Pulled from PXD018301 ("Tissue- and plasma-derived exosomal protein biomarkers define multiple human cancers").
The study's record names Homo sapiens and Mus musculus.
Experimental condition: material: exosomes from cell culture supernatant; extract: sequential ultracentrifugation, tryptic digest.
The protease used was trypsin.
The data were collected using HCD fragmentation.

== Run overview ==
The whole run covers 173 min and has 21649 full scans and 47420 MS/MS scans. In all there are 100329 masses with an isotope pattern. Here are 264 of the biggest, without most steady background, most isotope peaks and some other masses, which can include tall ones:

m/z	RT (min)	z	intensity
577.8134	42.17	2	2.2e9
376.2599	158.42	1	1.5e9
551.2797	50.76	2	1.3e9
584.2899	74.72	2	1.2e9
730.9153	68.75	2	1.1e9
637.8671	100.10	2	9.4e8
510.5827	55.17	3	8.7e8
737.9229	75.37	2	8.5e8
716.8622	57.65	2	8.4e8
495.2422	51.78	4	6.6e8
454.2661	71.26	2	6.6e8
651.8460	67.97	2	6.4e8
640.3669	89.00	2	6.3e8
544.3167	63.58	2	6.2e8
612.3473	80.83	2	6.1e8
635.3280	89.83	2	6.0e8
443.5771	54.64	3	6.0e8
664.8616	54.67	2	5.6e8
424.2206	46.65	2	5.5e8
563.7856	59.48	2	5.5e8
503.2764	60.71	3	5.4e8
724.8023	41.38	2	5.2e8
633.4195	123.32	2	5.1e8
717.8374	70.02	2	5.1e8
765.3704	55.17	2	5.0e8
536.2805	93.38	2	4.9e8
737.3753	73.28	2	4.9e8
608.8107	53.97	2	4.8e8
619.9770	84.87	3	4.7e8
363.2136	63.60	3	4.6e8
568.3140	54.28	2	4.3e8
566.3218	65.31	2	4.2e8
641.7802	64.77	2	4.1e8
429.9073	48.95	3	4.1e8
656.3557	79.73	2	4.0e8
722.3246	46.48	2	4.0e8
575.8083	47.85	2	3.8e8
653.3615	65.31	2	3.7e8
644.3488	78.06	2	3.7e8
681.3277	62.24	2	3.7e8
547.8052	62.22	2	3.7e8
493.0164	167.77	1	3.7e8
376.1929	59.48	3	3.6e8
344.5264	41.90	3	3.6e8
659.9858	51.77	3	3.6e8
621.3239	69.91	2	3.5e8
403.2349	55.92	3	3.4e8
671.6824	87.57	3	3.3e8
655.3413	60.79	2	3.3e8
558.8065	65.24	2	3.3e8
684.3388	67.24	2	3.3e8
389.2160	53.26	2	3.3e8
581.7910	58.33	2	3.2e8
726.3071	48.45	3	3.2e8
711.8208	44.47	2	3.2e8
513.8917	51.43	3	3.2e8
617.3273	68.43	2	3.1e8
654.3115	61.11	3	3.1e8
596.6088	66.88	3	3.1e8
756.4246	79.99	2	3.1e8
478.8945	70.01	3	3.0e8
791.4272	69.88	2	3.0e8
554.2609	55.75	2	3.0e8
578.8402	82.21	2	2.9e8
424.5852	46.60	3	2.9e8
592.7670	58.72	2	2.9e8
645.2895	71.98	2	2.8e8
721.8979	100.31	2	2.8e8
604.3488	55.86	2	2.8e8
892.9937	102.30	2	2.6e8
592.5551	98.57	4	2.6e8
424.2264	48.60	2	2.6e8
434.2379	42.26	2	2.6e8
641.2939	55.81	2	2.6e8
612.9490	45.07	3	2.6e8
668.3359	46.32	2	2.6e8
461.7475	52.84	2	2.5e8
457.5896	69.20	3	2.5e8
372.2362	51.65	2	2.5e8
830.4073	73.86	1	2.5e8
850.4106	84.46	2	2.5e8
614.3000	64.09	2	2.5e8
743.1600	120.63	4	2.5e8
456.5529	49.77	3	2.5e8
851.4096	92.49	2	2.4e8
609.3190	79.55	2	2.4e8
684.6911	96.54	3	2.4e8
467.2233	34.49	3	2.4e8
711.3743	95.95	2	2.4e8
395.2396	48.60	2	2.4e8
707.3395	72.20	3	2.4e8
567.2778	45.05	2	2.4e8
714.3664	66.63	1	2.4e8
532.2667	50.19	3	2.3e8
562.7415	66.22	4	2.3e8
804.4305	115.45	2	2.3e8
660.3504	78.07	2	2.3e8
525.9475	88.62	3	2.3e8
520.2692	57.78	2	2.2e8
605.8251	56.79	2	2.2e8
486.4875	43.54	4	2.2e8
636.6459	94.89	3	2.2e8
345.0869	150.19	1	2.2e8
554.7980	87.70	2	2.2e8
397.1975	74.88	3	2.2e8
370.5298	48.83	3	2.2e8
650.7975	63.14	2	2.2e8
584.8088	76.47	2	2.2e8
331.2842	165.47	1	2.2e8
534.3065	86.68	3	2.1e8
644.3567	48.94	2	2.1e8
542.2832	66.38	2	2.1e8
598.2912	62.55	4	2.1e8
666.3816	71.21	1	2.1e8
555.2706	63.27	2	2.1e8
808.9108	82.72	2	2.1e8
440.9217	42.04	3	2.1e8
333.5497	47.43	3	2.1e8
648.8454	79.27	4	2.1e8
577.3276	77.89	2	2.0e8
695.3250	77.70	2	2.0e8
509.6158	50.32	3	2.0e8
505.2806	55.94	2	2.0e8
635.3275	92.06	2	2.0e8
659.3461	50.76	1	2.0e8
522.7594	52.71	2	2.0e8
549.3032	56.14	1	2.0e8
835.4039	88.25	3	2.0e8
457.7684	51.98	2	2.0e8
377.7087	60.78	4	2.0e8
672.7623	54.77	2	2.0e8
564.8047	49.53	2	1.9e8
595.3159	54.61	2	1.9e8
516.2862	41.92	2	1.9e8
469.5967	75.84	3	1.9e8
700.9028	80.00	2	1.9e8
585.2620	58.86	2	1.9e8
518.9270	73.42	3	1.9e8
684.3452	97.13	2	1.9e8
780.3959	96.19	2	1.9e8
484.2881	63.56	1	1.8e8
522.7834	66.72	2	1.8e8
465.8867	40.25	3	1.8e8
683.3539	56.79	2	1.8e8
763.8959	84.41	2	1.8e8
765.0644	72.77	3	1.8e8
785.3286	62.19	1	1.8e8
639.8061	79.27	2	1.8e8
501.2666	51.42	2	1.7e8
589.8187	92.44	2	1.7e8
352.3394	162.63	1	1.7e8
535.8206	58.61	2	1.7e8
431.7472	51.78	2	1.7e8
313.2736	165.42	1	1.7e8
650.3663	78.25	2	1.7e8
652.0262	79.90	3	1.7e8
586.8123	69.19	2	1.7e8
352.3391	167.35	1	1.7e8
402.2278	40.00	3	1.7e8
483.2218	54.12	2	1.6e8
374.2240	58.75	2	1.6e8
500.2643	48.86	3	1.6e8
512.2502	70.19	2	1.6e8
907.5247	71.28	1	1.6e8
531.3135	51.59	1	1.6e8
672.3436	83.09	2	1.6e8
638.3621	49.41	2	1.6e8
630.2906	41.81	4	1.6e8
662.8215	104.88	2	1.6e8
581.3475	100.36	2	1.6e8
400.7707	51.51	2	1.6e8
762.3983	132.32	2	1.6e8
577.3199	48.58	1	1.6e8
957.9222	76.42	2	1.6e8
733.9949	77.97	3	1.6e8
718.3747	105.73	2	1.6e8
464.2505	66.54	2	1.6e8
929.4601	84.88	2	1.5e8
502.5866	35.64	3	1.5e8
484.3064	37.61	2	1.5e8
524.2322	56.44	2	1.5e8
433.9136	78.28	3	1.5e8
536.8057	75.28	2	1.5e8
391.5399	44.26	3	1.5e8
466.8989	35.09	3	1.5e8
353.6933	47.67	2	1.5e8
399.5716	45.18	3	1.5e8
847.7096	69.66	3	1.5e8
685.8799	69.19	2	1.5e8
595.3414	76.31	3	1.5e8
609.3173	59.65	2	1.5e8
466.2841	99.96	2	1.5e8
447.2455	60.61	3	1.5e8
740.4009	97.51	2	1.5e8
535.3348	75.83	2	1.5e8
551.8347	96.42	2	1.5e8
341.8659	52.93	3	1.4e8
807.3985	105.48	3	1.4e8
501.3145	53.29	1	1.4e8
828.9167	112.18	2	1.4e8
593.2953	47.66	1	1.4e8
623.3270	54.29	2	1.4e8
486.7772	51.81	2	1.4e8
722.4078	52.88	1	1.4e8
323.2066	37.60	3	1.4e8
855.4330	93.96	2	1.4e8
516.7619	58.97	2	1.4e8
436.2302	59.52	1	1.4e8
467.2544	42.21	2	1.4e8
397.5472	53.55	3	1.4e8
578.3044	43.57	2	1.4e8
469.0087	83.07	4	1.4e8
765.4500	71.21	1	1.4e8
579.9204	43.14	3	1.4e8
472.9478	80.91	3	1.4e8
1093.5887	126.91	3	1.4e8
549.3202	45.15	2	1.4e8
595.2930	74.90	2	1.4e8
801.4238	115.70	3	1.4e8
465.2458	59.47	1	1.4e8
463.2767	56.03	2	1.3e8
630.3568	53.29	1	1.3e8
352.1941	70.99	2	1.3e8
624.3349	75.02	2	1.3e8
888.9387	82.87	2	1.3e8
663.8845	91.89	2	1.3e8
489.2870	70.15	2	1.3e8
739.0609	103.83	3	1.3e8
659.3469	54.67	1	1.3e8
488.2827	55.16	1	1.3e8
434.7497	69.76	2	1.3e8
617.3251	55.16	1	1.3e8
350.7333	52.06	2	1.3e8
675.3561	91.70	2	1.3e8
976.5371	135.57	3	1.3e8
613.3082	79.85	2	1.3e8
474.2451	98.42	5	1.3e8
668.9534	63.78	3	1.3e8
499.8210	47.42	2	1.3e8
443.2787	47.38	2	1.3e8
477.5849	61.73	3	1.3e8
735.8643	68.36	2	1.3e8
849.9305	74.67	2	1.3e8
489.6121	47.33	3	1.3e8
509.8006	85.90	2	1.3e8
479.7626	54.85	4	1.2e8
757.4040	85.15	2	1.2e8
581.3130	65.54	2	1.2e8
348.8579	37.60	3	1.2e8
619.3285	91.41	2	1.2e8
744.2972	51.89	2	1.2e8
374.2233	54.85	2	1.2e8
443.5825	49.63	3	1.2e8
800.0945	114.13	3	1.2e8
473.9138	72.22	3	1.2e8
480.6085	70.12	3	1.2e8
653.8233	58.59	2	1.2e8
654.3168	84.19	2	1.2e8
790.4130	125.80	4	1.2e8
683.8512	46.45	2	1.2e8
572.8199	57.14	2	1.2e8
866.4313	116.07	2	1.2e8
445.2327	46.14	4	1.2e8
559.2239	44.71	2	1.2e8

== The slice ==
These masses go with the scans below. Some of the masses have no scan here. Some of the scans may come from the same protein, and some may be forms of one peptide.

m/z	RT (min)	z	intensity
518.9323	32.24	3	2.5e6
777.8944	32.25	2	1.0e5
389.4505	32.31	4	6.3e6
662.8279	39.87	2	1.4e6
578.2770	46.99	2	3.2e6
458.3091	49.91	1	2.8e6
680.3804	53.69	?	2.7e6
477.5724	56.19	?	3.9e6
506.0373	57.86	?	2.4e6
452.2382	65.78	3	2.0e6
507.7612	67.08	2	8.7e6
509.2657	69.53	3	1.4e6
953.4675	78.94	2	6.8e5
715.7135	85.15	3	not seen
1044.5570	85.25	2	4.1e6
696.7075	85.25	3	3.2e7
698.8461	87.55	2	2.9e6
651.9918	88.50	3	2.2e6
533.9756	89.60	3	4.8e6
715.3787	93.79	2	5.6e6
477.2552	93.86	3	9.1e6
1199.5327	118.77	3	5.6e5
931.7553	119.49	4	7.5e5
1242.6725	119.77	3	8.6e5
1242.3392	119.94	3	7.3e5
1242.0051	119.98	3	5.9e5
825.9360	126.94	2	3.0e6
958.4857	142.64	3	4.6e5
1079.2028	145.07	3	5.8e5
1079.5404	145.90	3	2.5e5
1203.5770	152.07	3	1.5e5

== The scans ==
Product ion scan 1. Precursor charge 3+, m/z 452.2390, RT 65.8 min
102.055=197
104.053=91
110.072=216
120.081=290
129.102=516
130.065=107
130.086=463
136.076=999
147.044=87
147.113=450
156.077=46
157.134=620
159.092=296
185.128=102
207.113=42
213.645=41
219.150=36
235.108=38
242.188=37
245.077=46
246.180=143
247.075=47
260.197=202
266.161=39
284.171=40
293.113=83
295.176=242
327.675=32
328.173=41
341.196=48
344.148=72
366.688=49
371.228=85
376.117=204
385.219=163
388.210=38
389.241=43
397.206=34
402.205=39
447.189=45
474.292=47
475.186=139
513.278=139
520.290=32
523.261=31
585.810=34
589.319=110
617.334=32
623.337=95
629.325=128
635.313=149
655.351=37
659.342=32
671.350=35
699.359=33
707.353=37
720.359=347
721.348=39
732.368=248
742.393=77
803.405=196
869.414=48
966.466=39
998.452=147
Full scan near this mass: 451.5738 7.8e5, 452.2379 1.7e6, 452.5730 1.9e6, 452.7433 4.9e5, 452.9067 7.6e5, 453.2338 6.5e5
Assignment: PSRLYDAYELK
Certainty: 99%
Other possibilities: none
Annotated peaks: {"Y immonium": 136.08, "y1-H2O": 129.10, "y1-NH3": 130.09, "y1": 147.11, "y6-H2O": 720.36, "b6": 732.37, "y2": 260.20, "E immonium": 102.06, "b7": 803.41, "y10++": 629.33, "y5": 623.34, "y3-H2O": 371.23, "YE internal": 293.11, "b6++": 366.69, "b3": 341.20, "y3": 389.24, "AY-CO internal": 207.11, "b8": 966.47, "b7++": 402.21, "y6-NH3": 721.35, "AY internal": 235.11, "y2-H2O": 242.19, "y9++": 585.81, "SRLY internal": 520.29, "b5": 617.33}

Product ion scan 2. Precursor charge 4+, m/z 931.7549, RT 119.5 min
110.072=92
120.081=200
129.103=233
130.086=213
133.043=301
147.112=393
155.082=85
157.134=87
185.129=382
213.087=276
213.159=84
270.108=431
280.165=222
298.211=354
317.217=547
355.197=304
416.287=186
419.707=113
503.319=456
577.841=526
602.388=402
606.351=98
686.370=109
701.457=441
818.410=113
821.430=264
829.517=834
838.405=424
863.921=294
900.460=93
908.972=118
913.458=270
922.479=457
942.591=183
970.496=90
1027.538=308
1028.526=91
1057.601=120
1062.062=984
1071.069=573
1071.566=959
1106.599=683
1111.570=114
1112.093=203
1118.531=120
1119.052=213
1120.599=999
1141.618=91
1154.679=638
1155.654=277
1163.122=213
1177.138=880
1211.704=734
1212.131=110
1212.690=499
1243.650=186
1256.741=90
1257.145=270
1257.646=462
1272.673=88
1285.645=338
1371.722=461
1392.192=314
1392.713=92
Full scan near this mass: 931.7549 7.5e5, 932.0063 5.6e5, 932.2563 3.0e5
Assignment: IALVITDGRSDTQRDTTPLN(+0.98)VLC(+57.02)SPGIQVVSVGIK
Certainty: 60%
Other possibilities: IALVITDGRSDTQRDTTPLNVLC(+57.02)SPGIQVVSVGIK at M+1 (25%)
Deamidation and a 13C precursor both add about 1 Da.
Annotated peaks for the leading candidate: {"y8": 829.52, "y3": 317.22, "b17++": 922.48, "y5": 503.32, "y7": 701.46, "y6": 602.39, "y1": 147.11, "b2": 185.13, "b3": 298.21, "b19++": 1027.54, "SPGI internal": 355.20, "C(cam) immonium": 133.04, "b15++": 821.43, "y1-H2O": 129.10, "y1-NH3": 130.09, "y4": 416.29, "y9": 942.59, "b11": 1141.62, "a2": 157.13}

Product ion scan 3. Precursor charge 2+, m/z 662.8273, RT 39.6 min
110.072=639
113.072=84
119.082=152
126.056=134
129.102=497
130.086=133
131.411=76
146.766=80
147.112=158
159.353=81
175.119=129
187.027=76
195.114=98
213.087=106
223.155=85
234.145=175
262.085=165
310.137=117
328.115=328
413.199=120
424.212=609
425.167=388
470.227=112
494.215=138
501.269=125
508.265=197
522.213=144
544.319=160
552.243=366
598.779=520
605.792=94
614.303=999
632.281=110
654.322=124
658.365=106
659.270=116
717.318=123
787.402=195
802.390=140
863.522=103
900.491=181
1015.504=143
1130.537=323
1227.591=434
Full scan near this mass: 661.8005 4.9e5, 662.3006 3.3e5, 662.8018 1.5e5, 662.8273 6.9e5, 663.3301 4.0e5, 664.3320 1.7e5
Assignment: PPDDIENPRGSK
Certainty: 99%
Other possibilities: none
Annotated peaks: {"y11++": 614.30, "y1-H2O": 129.10, "y11": 1227.59, "b4": 425.17, "PDD internal": 328.12, "y10": 1130.54, "y9++": 508.27, "y7": 787.40, "y8": 900.49, "y2": 234.15, "y5": 544.32, "y1": 147.11, "y9": 1015.50, "y1-NH3": 130.09, "prec-NH3++": 654.32, "b3": 310.14, "PD internal": 213.09, "y6": 658.37, "b2": 195.11, "y11-NH3++": 605.79}

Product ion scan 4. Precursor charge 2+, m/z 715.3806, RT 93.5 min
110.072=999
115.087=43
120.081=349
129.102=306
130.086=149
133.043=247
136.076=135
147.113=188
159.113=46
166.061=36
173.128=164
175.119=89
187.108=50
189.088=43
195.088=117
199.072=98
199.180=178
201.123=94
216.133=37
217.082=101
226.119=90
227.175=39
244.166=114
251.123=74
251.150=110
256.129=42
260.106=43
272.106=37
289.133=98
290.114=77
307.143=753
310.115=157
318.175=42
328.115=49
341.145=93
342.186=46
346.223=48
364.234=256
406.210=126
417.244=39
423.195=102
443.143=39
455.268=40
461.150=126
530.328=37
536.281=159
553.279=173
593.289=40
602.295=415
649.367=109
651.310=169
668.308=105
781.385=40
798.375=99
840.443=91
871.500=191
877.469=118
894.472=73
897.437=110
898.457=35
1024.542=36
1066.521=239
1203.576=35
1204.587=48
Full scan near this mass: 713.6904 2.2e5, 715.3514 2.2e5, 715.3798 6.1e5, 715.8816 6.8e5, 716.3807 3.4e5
Assignment: ILHGDLIDFVC(+57.02)K
Certainty: 99%
Other possibilities: none
Annotated peaks: {"H immonium": 110.07, "y2": 307.14, "y10++": 602.30, "F immonium": 120.08, "y1-H2O": 129.10, "b3": 364.23, "C(cam) immonium": 133.04, "y9": 1066.52, "y1": 147.11, "a2": 199.18, "y4": 553.28, "b5": 536.28, "HGD internal": 310.12, "y1-NH3": 130.09, "y3": 406.21, "b8": 877.47, "HG internal": 195.09, "LH internal": 251.15, "b6": 649.37, "y5": 668.31, "LHGD internal": 423.20, "y2-H2O": 289.13, "y2-NH3": 290.11, "y7": 894.47, "y10 iso1": 1204.59, "b3-H2O": 346.22, "VC(+57.02) internal": 260.11, "y10-H2O++": 593.29, "y6": 781.39, "b2": 227.18, "b9": 1024.54, "y10": 1203.58}

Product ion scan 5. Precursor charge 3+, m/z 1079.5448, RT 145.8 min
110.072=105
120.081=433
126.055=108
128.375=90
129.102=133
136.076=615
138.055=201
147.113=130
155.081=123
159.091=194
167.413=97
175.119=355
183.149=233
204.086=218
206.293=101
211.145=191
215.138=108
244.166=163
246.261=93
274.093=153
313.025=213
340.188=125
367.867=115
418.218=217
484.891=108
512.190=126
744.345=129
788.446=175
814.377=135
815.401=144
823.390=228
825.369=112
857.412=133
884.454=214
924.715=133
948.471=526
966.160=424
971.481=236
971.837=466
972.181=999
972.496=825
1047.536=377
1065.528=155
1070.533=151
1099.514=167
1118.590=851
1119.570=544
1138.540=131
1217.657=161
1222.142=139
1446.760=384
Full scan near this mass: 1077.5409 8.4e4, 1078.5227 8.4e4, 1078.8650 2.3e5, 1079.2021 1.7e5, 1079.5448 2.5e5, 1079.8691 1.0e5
Assignment: QRISGNLDSPEGGFDAIMQVAVC(+57.02)GSLIGWR at M+3
Certainty: 90%
Other possibilities: none
Annotated peaks: {"y10": 1118.59, "y8": 948.47, "F immonium": 120.08, "y9": 1047.54, "y1": 175.12, "b9": 971.48, "y3": 418.22, "b8": 884.45, "W immonium": 159.09, "y7": 788.45, "y11": 1217.66, "b16-NH3++": 814.38}

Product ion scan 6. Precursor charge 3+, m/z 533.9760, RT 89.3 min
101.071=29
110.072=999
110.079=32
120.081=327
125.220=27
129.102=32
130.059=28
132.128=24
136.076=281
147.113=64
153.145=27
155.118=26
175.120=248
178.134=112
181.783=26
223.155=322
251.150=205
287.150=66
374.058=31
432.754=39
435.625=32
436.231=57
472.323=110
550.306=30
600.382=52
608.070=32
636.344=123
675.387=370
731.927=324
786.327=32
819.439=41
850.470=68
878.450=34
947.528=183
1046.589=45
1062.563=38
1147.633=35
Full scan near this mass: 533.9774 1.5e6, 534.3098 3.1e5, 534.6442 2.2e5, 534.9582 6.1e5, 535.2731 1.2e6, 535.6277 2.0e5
Assignment: HLFRVPSYQALLR
Certainty: 99%
Other possibilities: none
Annotated peaks: {"H immonium": 110.07, "y11++": 675.39, "F immonium": 120.08, "y12++": 731.93, "a2": 223.16, "Y immonium": 136.08, "y1": 175.12, "b2": 251.15, "y8": 947.53, "y4": 472.32, "y7": 850.47, "y5": 600.38, "y9": 1046.59, "Q immonium": 101.07}

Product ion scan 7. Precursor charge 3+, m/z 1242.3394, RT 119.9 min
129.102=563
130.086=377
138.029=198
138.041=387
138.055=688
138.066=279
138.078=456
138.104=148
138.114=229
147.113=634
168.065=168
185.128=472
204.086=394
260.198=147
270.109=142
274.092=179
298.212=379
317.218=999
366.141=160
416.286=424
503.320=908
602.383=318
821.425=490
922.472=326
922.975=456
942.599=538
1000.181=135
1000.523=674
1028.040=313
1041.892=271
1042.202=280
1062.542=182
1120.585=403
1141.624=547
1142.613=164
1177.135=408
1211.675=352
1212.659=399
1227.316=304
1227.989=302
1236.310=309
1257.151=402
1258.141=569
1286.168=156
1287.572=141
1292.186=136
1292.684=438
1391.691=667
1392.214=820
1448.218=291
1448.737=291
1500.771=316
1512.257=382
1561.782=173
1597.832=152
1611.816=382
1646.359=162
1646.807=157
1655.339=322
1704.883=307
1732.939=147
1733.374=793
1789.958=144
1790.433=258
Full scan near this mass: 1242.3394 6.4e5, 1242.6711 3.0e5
Assignment: IALVITDGRSDTQRDTTPLN(+0.98)VLC(+57.02)SPGIQVVSVGIK at M+1
Certainty: 45%
Other possibilities: IALVITDGRSDTQ(+0.98)RDTTPLNVLC(+57.02)SPGIQVVSVGIK at M+1 (40%); IALVITDGRSDTQRDTTPLNVLC(+57.02)SPGIQ(+0.98)VVSVGIK at M+1 (5%)
Annotated peaks for the leading candidate: {"y3": 317.22, "y5": 503.32, "b26++": 1391.69, "y1": 147.11, "y1-H2O": 129.10, "b11": 1141.62, "y9": 942.60, "b15++": 821.43, "b2": 185.13, "b17++ iso1": 922.98, "y24++ iso1": 1292.68, "y4": 416.29, "b28++": 1512.26, "b3": 298.21, "y1-NH3": 130.09, "b17++": 922.47, "y31-H2O++": 1655.34, "y6": 602.38, "prec-NH3+++": 1236.31, "y32-H2O++": 1704.88, "b29++": 1561.78, "b31-NH3++": 1646.36, "b33++": 1732.94, "y2": 260.20, "y24++": 1292.19}

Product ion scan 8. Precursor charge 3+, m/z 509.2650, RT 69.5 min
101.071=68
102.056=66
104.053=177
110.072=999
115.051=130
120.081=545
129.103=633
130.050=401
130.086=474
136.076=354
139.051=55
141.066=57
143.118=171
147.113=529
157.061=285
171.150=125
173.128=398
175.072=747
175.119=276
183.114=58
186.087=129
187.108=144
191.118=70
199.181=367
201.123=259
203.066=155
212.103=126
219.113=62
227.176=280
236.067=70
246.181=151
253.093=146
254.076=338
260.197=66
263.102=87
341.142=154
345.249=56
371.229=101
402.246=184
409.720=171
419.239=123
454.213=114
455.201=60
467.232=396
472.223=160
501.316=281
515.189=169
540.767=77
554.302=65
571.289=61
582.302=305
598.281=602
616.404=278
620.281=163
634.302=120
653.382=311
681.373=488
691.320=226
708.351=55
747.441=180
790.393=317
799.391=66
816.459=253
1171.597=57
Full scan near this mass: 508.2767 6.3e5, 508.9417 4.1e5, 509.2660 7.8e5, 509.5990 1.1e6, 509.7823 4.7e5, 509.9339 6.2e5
Assignment: RVYYVHDFDALK
Certainty: 99%
Other possibilities: none
Annotated peaks: {"H immonium": 110.07, "y1-H2O": 129.10, "b9++": 598.28, "b2-NH3++": 120.08, "y1": 147.11, "b5": 681.37, "y1-NH3": 130.09, "b7++": 467.23, "Y immonium": 136.08, "a5": 653.38, "b4": 582.30, "b6++": 409.72, "HDFD internal": 515.19, "b3": 419.24, "b8++": 540.77, "y2": 260.20, "y6": 708.35}

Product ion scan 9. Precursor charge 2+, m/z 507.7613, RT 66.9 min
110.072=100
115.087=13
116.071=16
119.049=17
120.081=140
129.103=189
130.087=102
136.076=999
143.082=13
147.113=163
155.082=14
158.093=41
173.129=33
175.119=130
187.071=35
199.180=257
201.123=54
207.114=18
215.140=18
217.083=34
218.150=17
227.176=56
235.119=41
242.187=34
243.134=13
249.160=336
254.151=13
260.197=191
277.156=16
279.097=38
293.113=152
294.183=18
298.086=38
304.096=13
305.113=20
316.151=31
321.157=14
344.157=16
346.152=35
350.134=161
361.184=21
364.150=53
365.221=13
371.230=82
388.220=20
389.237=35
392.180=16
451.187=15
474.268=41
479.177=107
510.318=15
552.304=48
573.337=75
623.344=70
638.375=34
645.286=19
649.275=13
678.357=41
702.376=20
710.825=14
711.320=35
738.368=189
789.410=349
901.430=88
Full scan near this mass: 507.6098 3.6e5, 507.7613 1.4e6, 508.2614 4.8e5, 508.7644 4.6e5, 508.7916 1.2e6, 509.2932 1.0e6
Compared with scan 1, the neutral mass is about 340.19 Da lighter. Recurring here: that scan's y1, y2, y3 and y5. Moved by the same mass: that scan's b6 to 392.18 (b3 here).
Assignment: LYDAYELK
Certainty: 99%
Other possibilities: none
Annotated peaks: {"Y immonium": 136.08, "a2": 249.16, "y2": 260.20, "y1-H2O": 129.10, "y6": 738.37, "y1": 147.11, "YDA internal": 350.13, "YE internal": 293.11, "DAYE internal": 479.18, "y1-NH3": 130.09, "y7": 901.43, "y3-H2O": 371.23, "y5": 623.34, "AYE internal": 364.15, "y4": 552.30, "YD internal": 279.10, "DA internal": 187.07, "y3": 389.24, "y2-H2O": 242.19, "EL-CO internal": 215.14, "b2": 277.16, "b3": 392.18, "EL internal": 243.13}

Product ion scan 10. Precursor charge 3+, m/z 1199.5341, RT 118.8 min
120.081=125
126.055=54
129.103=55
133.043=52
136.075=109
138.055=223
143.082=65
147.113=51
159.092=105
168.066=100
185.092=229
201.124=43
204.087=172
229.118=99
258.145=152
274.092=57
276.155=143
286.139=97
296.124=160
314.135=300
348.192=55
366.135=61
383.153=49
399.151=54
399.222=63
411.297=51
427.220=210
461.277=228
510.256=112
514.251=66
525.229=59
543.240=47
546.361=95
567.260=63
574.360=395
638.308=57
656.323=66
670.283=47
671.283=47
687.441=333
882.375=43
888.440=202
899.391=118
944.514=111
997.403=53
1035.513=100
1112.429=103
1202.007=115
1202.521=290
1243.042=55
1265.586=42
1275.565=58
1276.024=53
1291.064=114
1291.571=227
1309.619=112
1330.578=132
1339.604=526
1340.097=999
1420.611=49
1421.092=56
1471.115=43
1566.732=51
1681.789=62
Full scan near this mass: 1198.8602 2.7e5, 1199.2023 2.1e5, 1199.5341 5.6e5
Assignment: AASPSELTC(+57.02)PPGWEWEDDAWSYDINRAVDEK at M+2
Certainty: 90%
Other possibilities: none
Annotated peaks: {"y22++ iso1": 1340.10, "y22++": 1339.60, "PSE internal": 314.14, "y21++ iso1": 1291.57, "PSEL internal": 427.22, "PSE-H2O internal": 296.12, "y2-H2O": 258.15, "y2": 276.16, "y22-H2O++": 1330.58, "b9-H2O": 899.39, "y21++": 1291.06, "y11": 1309.62, "y8": 944.51, "Y immonium": 136.08, "W immonium": 159.09, "AVD internal": 286.14, "b7": 656.32, "b2": 143.08, "y14": 1681.79, "b6-H2O": 525.23, "b7-H2O": 638.31, "y1-H2O": 129.10, "C(cam) immonium": 133.04, "y1": 147.11, "y13": 1566.73, "b6": 543.24}

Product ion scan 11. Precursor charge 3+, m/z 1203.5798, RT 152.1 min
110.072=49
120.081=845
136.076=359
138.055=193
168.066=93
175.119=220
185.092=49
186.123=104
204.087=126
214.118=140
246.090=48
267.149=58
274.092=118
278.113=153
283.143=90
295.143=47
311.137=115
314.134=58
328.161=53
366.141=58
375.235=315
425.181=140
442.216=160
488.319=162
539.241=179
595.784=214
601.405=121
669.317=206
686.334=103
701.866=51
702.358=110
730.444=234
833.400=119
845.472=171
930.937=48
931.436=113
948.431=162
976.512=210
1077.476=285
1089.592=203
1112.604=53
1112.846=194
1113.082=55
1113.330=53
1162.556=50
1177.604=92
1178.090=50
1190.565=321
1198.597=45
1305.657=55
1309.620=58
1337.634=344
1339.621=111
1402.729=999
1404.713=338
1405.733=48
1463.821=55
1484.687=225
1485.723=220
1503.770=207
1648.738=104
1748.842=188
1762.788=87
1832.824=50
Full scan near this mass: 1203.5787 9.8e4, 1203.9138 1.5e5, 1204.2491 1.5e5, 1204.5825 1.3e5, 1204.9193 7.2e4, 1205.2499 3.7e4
Assignment: RGNNPFFDELFFYNVNMTPSELMDEIISIR
Certainty: 99%
Other possibilities: none
Annotated peaks: {"y12": 1402.73, "F immonium": 120.08, "Y immonium": 136.08, "b11": 1337.63, "b10": 1190.57, "y3": 375.24, "b9": 1077.48, "y6": 730.44, "b12": 1484.69, "y1": 175.12, "b10++": 595.78, "y8": 976.51, "y13": 1503.77, "b11++": 669.32, "y9": 1089.59, "y15": 1748.84, "b9++": 539.24, "y7": 845.47, "b8": 948.43, "y4": 488.32, "b4": 442.22, "YN internal": 278.11, "FYN internal": 425.18, "NV internal": 214.12, "y5": 601.41, "b7": 833.40, "FY internal": 311.14, "NV-CO internal": 186.12, "b6": 686.33, "FY-CO internal": 283.14, "FF-CO internal": 267.15, "PSE internal": 314.13, "y11": 1305.66, "NVN internal": 328.16, "y12++": 701.87, "a10": 1162.56, "PS internal": 185.09, "NM internal": 246.09, "b15++": 930.94, "FF internal": 295.14}

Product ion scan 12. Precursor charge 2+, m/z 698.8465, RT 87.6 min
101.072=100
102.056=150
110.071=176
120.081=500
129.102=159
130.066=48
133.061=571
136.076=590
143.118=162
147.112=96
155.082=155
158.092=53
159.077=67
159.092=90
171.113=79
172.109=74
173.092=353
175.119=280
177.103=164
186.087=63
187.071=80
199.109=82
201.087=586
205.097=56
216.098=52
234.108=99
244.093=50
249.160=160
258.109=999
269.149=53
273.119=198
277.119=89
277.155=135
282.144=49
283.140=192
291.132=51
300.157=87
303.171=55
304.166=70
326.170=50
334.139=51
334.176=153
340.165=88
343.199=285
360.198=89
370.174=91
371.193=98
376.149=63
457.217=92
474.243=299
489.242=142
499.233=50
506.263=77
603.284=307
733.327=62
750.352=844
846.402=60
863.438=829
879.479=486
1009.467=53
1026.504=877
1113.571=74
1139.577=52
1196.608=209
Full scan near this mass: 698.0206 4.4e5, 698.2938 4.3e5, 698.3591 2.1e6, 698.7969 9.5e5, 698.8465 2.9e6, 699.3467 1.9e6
Assignment: AEGLYLFENGQR
Certainty: 99%
Other possibilities: none
Annotated peaks: {"b3": 258.11, "y8": 1026.50, "y6": 750.35, "y7": 863.44, "Y immonium": 136.08, "b2": 201.09, "F immonium": 120.08, "a2": 173.09, "y5": 603.28, "y4": 474.24, "a4": 343.20, "y1": 175.12, "y10": 1196.61, "GL-CO internal": 143.12, "LY-CO internal": 249.16, "GLY internal": 334.18, "E immonium": 102.06, "LY internal": 277.16, "Q immonium": 101.07, "b4": 371.19, "y4-NH3": 457.22, "FE internal": 277.12, "y3": 360.20, "EGL internal": 300.16, "EG internal": 187.07, "GL internal": 171.11, "EG-CO internal": 159.08, "GQ internal": 186.09, "y6-NH3": 733.33, "y8-NH3": 1009.47, "y1-NH3": 158.09, "EN-CO internal": 216.10, "y9": 1139.58, "EN internal": 244.09, "EGL-H2O internal": 282.14}

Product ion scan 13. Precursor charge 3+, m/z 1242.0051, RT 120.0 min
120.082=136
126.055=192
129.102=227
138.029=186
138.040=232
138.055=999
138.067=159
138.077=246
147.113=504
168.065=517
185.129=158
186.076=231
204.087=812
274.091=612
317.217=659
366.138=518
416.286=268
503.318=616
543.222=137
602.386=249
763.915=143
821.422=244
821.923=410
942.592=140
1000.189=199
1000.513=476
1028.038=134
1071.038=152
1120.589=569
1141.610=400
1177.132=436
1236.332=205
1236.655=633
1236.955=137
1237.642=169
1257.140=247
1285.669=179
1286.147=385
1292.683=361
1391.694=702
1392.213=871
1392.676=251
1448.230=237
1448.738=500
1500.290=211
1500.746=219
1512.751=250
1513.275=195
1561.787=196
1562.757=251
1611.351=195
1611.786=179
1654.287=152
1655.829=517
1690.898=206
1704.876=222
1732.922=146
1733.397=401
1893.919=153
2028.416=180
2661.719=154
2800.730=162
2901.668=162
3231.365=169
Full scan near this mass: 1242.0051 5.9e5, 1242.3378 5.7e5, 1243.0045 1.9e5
Assignment: IALVITDGRSDTQ(+0.98)RDTTPLNVLC(+57.02)SPGIQVVSVGIK
Certainty: 50%
Other possibilities: IALVITDGRSDTQRDTTPLN(+0.98)VLC(+57.02)SPGIQVVSVGIK (25%); something else (25%)
The fragments leave the site open.
Annotated peaks for the leading candidate: {"b26++": 1391.69, "y3": 317.22, "y5": 503.32, "y31-NH3++": 1655.83, "y1": 147.11, "b27++ iso1": 1448.74, "y22++": 1177.13, "b15++": 821.92, "b11": 1141.61, "y4": 416.29, "y6": 602.39, "b27++": 1448.23, "y1-H2O": 129.10, "y32-H2O++": 1704.88, "prec-NH3+++": 1236.33, "b29++": 1561.79, "b30++": 1611.35, "b2": 185.13, "b33++": 1732.92, "y9": 942.59, "b19++": 1028.04}

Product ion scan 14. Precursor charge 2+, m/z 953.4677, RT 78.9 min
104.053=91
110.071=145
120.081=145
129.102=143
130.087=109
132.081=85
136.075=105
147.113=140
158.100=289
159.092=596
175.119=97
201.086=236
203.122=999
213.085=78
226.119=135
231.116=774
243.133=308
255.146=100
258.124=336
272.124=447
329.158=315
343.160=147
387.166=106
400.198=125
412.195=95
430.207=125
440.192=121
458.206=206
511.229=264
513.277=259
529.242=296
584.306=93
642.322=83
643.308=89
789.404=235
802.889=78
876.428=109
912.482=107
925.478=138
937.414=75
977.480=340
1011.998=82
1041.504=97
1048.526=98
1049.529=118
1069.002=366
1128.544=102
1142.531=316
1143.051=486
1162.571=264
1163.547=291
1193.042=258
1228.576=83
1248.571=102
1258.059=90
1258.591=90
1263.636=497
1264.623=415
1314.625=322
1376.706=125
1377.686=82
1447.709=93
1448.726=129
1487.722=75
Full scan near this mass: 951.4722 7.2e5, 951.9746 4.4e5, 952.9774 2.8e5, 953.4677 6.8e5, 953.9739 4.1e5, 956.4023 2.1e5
Assignment: EAAWAITNATSGGSAEQIK at M+1
Certainty: 65%
Other possibilities: EAAWAITN(+0.98)ATSGGSAEQIK (10%); something else (25%)
Deamidation and a 13C precursor both add about 1 Da.
Annotated peaks for the leading candidate: {"W immonium": 159.09, "y13": 1263.64, "b3": 272.12, "y10": 977.48, "AAW internal": 329.16, "b5": 529.24, "y12": 1162.57, "b5-H2O": 511.23, "b2": 201.09, "y8": 789.40, "b4": 458.21, "y1-H2O": 129.10, "y1": 147.11, "y14": 1376.71, "y9-NH3++": 430.21, "AAWA internal": 400.20, "b4-H2O": 440.19, "y11 iso1": 1049.53, "y1-NH3": 130.09, "y9": 876.43, "y11": 1048.53, "b6": 642.32}

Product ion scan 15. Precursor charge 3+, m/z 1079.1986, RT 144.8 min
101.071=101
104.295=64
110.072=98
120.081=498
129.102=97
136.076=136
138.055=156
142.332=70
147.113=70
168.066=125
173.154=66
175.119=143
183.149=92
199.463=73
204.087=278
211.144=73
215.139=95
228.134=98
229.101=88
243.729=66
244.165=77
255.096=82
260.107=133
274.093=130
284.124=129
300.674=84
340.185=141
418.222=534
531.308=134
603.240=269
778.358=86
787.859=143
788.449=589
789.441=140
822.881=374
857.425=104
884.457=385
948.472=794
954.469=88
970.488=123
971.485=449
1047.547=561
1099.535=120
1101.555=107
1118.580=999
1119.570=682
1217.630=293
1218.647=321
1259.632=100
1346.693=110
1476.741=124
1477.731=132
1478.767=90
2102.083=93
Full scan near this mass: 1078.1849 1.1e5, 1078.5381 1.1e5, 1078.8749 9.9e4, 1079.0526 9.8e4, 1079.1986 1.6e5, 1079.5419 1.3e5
Assignment: QRISGNLDSPEGGFDAIMQVAVC(+57.02)GSLIGWR at M+2
Certainty: 55%
Other possibilities: QRISGNLDSPEGGFDAIMQ(+0.98)VAVC(+57.02)GSLIGWR at M+1 (35%)
Deamidation and a 13C precursor both add about 1 Da.
Annotated peaks for the leading candidate: {"y10": 1118.58, "y8": 948.47, "y7": 788.45, "y9": 1047.55, "y3": 418.22, "F immonium": 120.08, "b9": 971.49, "b8": 884.46, "b16++": 822.88, "y11": 1217.63, "PEGGFD internal": 603.24, "y1": 175.12, "y4": 531.31, "MQ internal": 260.11, "PEG internal": 284.12, "y13": 1476.74, "y10-NH3": 1101.56, "a1": 101.07, "NL internal": 228.13, "b9-NH3": 954.47, "b15-H2O++": 778.36}

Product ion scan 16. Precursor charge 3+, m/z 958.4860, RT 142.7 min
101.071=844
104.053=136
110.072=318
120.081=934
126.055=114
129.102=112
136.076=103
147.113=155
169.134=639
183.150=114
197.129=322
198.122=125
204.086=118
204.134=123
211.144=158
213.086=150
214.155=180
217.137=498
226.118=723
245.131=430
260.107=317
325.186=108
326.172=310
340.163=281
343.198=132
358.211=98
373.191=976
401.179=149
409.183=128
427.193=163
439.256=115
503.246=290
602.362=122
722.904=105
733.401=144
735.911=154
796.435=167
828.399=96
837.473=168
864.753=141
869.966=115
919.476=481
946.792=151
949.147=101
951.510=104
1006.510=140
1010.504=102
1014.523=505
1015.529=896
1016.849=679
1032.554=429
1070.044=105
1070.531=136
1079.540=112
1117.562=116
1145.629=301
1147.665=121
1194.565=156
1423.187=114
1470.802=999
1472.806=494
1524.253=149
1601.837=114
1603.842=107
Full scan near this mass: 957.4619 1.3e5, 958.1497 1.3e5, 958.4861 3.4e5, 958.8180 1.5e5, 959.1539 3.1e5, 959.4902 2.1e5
Assignment: LMQLTEEPQNSMPDIIIWMIRGEK at M+1
Certainty: 98%
Other possibilities: none
Annotated peaks: {"y12": 1470.80, "b3": 373.19, "y8-NH3": 1015.53, "Q immonium": 101.07, "y17++": 1014.52, "a2": 217.14, "y7": 919.48, "b2": 245.13, "y8": 1032.55, "PDI internal": 326.17, "y9": 1145.63, "PQN internal": 340.16, "PQNS internal": 427.19, "y1": 147.11, "y12++": 735.91, "y6": 733.40, "M immonium": 104.05, "b9": 1070.53, "QLT internal": 343.20, "y5": 602.36, "PDII internal": 439.26, "y13": 1601.84, "y1-H2O": 129.10, "QLT-H2O internal": 325.19, "y18-H2O++": 1070.04}

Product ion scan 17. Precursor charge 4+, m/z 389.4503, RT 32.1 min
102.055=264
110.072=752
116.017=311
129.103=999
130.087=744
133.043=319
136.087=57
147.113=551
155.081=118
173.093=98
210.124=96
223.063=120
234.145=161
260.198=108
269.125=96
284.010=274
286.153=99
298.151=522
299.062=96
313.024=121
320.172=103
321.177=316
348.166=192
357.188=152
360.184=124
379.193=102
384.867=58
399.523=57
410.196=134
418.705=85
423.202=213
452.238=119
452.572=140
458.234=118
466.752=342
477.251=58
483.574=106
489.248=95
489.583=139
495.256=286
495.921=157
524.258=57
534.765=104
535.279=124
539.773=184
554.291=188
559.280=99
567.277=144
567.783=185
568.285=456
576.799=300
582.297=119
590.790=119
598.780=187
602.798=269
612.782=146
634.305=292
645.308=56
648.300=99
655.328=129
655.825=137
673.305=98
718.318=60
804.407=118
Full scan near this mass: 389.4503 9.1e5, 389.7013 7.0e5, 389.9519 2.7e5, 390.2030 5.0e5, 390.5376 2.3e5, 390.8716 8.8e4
Assignment: AEREHGRLEGC(+57.02)LK
Certainty: 99%
Other possibilities: none
Annotated peaks: {"y1-H2O": 129.10, "H immonium": 110.07, "y1-NH3": 130.09, "y1": 147.11, "b10++": 568.29, "y8++": 466.75, "C(cam) immonium": 133.04, "y12+++": 495.26, "E immonium": 102.06, "b9++": 539.77, "b3": 357.19, "y11+++ iso1": 452.57, "b7-NH3++": 410.20, "y9++": 535.28, "b9+++": 360.18, "y11+++": 452.24, "y8-NH3++": 458.23, "y2": 260.20, "b10+++": 379.19, "b11++": 648.30, "b10-H2O++": 559.28, "a2": 173.09, "b7++": 418.71, "y4": 477.25}

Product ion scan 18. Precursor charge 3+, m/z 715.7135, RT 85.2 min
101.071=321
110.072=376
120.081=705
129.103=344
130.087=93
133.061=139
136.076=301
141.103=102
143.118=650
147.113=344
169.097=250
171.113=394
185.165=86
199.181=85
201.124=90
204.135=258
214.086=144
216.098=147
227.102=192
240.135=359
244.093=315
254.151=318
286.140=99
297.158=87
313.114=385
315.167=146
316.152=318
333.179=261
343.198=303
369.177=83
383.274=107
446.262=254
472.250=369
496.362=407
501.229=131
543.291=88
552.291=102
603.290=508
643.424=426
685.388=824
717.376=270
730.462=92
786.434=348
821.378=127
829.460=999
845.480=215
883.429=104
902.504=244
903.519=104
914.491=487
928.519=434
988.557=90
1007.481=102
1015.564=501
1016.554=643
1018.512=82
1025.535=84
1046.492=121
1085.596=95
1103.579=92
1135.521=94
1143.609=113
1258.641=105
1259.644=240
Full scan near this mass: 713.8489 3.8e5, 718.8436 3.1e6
Assignment: RLLLFSDGNSQGATPAAIE(+57.02)K
Certainty: 75%
Other possibilities: something else (25%)
Annotated peaks: {"y6": 685.39, "F immonium": 120.08, "b9": 1016.55, "y9": 914.49, "b5": 643.42, "b4": 496.36, "PAA internal": 240.14, "y7": 786.43, "y1-H2O": 129.10, "y1": 147.11, "Q immonium": 101.07, "y2-NH3": 316.15, "y6++": 343.20, "y2": 333.18, "y3": 446.26, "b8": 902.50, "b7": 845.48, "y2-H2O": 315.17, "b3": 383.27, "b10++": 552.29, "y1-NH3": 130.09, "b6": 730.46, "b10": 1103.58, "a9": 988.56, "b10-H2O++": 543.29, "y10-NH3": 1025.54}

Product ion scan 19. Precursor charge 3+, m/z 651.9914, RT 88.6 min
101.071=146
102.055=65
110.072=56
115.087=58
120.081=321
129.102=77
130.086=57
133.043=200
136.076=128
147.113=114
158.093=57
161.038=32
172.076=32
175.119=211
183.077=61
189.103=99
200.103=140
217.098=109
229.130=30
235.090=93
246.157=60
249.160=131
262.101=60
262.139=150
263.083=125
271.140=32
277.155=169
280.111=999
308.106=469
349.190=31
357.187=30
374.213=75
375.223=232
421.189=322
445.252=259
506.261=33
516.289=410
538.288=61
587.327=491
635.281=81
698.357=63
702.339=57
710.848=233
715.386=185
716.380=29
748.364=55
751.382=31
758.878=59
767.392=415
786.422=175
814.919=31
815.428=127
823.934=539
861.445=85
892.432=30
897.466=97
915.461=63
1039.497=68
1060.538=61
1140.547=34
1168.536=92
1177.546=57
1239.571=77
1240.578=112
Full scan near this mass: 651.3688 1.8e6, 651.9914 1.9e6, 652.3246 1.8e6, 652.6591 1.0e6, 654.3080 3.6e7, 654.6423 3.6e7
Assignment: C(+57.02)FLLSRDFEAQAAAQAR
Certainty: 99%
Other possibilities: none
Annotated peaks: {"a2": 280.11, "y15++": 823.93, "y6": 587.33, "b2": 308.11, "y14++": 767.39, "y5": 516.29, "b3": 421.19, "F immonium": 120.08, "y4": 445.25, "y13++": 710.85, "y1": 175.12, "a1": 133.04, "y7": 715.39, "y8": 786.42, "Q immonium": 101.07, "AQ internal": 200.10, "y15-NH3++": 815.43, "b10 iso1": 1240.58, "y16++": 897.47, "b9": 1168.54, "b10": 1239.57, "y3": 374.21, "b8": 1039.50, "E immonium": 102.06, "y7-NH3": 698.36, "y9": 915.46, "y2": 246.16, "y14-NH3++": 758.88, "y11": 1177.55, "y1-NH3": 158.09, "y13-NH3++": 702.34, "a9": 1140.55, "AQA internal": 271.14, "y15-H2O++": 814.92, "y2-NH3": 229.13, "b7": 892.43, "y3-NH3": 357.19}

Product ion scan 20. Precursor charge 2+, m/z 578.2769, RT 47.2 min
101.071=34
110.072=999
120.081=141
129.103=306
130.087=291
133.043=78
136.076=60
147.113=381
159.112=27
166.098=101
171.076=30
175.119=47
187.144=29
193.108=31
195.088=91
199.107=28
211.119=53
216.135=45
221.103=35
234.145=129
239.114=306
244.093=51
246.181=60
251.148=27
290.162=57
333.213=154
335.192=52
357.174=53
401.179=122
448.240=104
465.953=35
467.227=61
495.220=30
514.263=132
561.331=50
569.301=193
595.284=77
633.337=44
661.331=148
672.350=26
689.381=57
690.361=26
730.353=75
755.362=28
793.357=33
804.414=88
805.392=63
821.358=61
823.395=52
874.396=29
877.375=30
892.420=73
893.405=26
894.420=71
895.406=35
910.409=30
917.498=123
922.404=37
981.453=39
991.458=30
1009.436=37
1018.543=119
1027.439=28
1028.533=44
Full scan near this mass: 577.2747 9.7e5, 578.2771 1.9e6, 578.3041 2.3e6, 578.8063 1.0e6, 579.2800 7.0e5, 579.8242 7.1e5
Assignment: REDIFC(+57.02)TSK
Certainty: 99%
Other possibilities: none
Annotated peaks: {"y1": 147.11, "y4-H2O++": 239.11, "y1-H2O": 129.10, "y1-NH3": 130.09, "b5": 661.33, "F immonium": 120.08, "b4": 514.26, "y2": 234.15, "b3": 401.18, "C(cam) immonium": 133.04, "a7": 894.42, "b6": 821.36, "y3": 335.19, "y2-H2O": 216.14, "a5": 633.34, "b7": 922.40, "b8": 1009.44, "y4": 495.22}

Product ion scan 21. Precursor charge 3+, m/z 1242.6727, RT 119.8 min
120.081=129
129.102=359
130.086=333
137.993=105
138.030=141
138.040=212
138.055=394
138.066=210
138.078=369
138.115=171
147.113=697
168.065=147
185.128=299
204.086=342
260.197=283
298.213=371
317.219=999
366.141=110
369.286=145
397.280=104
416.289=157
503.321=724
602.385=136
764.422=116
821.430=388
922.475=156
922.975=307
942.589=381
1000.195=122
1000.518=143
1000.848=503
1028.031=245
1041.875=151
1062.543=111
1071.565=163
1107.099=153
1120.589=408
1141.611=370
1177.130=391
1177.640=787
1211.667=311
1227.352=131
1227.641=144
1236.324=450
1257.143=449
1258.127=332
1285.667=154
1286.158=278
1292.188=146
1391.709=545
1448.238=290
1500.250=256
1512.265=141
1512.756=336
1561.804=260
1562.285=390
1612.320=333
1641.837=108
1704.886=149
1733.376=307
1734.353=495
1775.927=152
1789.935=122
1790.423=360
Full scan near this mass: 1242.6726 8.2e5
Assignment: IALVITDGRSDTQRDTTPLN(+0.98)VLC(+57.02)SPGIQVVSVGIK at M+2
Certainty: 85%
Other possibilities: something else (15%)
Annotated peaks: {"y3": 317.22, "y22++": 1177.64, "y5": 503.32, "y1": 147.11, "b26++": 1391.71, "prec-NH3+++": 1236.32, "b15++": 821.43, "y9": 942.59, "b3": 298.21, "b11": 1141.61, "y1-H2O": 129.10, "b28++ iso1": 1512.76, "y1-NH3": 130.09, "b17++ iso1": 922.98, "b2": 185.13, "b27++": 1448.24, "y2": 260.20, "b29++": 1561.80, "y4": 416.29, "b17++": 922.48, "y32-H2O++": 1704.89, "y24++": 1292.19, "a4": 369.29, "b28++": 1512.27, "y6": 602.39, "b15": 1641.84, "b4": 397.28}

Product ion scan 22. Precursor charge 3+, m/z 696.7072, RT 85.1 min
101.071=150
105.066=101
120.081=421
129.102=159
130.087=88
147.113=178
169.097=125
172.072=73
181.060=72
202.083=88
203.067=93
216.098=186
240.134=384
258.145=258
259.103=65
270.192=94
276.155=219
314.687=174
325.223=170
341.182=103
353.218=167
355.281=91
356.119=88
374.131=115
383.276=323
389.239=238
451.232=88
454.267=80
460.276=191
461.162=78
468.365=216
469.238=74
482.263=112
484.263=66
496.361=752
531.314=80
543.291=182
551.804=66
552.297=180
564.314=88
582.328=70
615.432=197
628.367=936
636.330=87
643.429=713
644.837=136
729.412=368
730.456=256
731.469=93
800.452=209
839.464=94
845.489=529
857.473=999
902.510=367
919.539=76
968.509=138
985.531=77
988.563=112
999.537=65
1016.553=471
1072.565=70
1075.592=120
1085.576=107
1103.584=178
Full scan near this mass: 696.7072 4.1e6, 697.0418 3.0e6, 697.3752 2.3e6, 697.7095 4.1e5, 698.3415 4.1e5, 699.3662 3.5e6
Assignment: RLLLFSDGNSQGATPAAIEK
Certainty: 99%
Other possibilities: none
Annotated peaks: {"y9": 857.47, "y6": 628.37, "b4": 496.36, "b5": 643.43, "b7": 845.49, "b9": 1016.55, "F immonium": 120.08, "PAA internal": 240.13, "y7": 729.41, "b8": 902.51, "b3": 383.28, "y2-H2O": 258.15, "b6": 730.46, "y3": 389.24, "y2": 276.16, "a4": 468.37, "y8": 800.45, "a5": 615.43, "y4": 460.28, "SQ internal": 216.10, "b10-H2O++": 543.29, "b10++": 552.30, "b10": 1103.58, "y1": 147.11, "y6++": 314.69, "PAAI internal": 353.22, "y1-H2O": 129.10, "Q immonium": 101.07, "y10-NH3": 968.51, "b12++": 644.84, "PA internal": 169.10, "a10": 1075.59, "SDGN internal": 374.13, "a9": 988.56, "PAAIE internal": 482.26, "b10-H2O": 1085.58, "ATPA internal": 341.18, "y9-H2O": 839.46, "b2": 270.19, "SD internal": 203.07, "a3": 355.28, "y1-NH3": 130.09, "NS internal": 202.08, "y5": 531.31, "y10": 985.53, "GN internal": 172.07, "y11": 1072.57, "y10-H2O++": 484.26, "GNS internal": 259.10}

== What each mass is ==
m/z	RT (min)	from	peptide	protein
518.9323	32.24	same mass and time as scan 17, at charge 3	AEREHGRLEGC(+57.02)LK	CLEC11A
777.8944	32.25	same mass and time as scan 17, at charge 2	AEREHGRLEGC(+57.02)LK	CLEC11A
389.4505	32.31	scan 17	AEREHGRLEGC(+57.02)LK	CLEC11A
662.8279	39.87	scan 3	PPDDIENPRGSK	ITGB1
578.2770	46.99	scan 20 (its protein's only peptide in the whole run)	REDIFC(+57.02)TSK	Akr1c20 (rests on one peptide)
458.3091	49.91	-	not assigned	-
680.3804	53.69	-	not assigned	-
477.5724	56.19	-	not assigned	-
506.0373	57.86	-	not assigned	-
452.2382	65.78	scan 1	PSRLYDAYELK	ANXA5
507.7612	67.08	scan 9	LYDAYELK	ANXA5
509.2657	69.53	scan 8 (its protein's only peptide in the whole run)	RVYYVHDFDALK	COL6A6 (rests on one peptide)
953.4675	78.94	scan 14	EAAWAITNATSGGSAEQIK at M+1 (uncertain)	KPNA1, if the peptide is right
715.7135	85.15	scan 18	RLLLFSDGNSQGATPAAIE(+57.02)K (uncertain)	COL6A1, if the peptide is right
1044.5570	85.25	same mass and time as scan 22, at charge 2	RLLLFSDGNSQGATPAAIEK	COL6A1
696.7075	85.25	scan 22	RLLLFSDGNSQGATPAAIEK	COL6A1
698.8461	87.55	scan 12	AEGLYLFENGQR	CLEC11A
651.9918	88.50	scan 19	C(+57.02)FLLSRDFEAQAAAQAR	CLEC11A
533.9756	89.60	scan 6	HLFRVPSYQALLR	COL6A1
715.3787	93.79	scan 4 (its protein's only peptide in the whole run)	ILHGDLIDFVC(+57.02)K	F13b (rests on one peptide)
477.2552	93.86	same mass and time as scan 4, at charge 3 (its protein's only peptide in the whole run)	ILHGDLIDFVC(+57.02)K	F13b (rests on one peptide)
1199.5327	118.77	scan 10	AASPSELTC(+57.02)PPGWEWEDDAWSYDINRAVDEK at M+2	MYOF
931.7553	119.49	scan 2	IALVITDGRSDTQRDTTPLN(+0.98)VLC(+57.02)SPGIQVVSVGIK (uncertain)	COL6A1
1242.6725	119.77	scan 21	IALVITDGRSDTQRDTTPLN(+0.98)VLC(+57.02)SPGIQVVSVGIK at M+2	COL6A1
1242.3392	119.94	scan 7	IALVITDGRSDTQRDTTPLN(+0.98)VLC(+57.02)SPGIQVVSVGIK at M+1 (uncertain)	COL6A1
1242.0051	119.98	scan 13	IALVITDGRSDTQ(+0.98)RDTTPLNVLC(+57.02)SPGIQVVSVGIK (only a guess)	COL6A1, if the peptide is right
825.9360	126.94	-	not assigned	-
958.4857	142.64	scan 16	LMQLTEEPQNSMPDIIIWMIRGEK at M+1	MYOF
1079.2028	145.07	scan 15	QRISGNLDSPEGGFDAIMQVAVC(+57.02)GSLIGWR at M+2 (uncertain)	ITGB1
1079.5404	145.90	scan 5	QRISGNLDSPEGGFDAIMQVAVC(+57.02)GSLIGWR at M+3	ITGB1
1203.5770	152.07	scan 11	RGNNPFFDELFFYNVNMTPSELMDEIISIR	MYOF

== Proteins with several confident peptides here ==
- Scans 1 and 9: 2 peptides of Annexin A5 (ANXA5, P08758). These scans cover residues 87-97 of its 320 residues.
- Scans 2, 6, 7, 21 and 22: 3 peptides of Collagen alpha-1(VI) chain (COL6A1, P12109). These scans cover residues 723-757, 938-957 and 1002-1014 of its 1028 residues. Scans 13 and 18 may belong here too.
- Scans 3, 5 and 15: 2 peptides of Integrin beta-1 (ITGB1, P05556). These scans cover residues 76-87 and 239-268 of its 798 residues.
- Scans 10, 11 and 16: 3 peptides of Myoferlin (MYOF, Q9NZM1). These scans cover residues 235-264, 761-784 and 961-991 of its 2061 residues.
- Scans 12, 17 and 19: 3 peptides of C-type lectin domain family 11 member A (CLEC11A, Q9Y240). These scans cover residues 167-179, 187-203 and 247-258 of its 323 residues.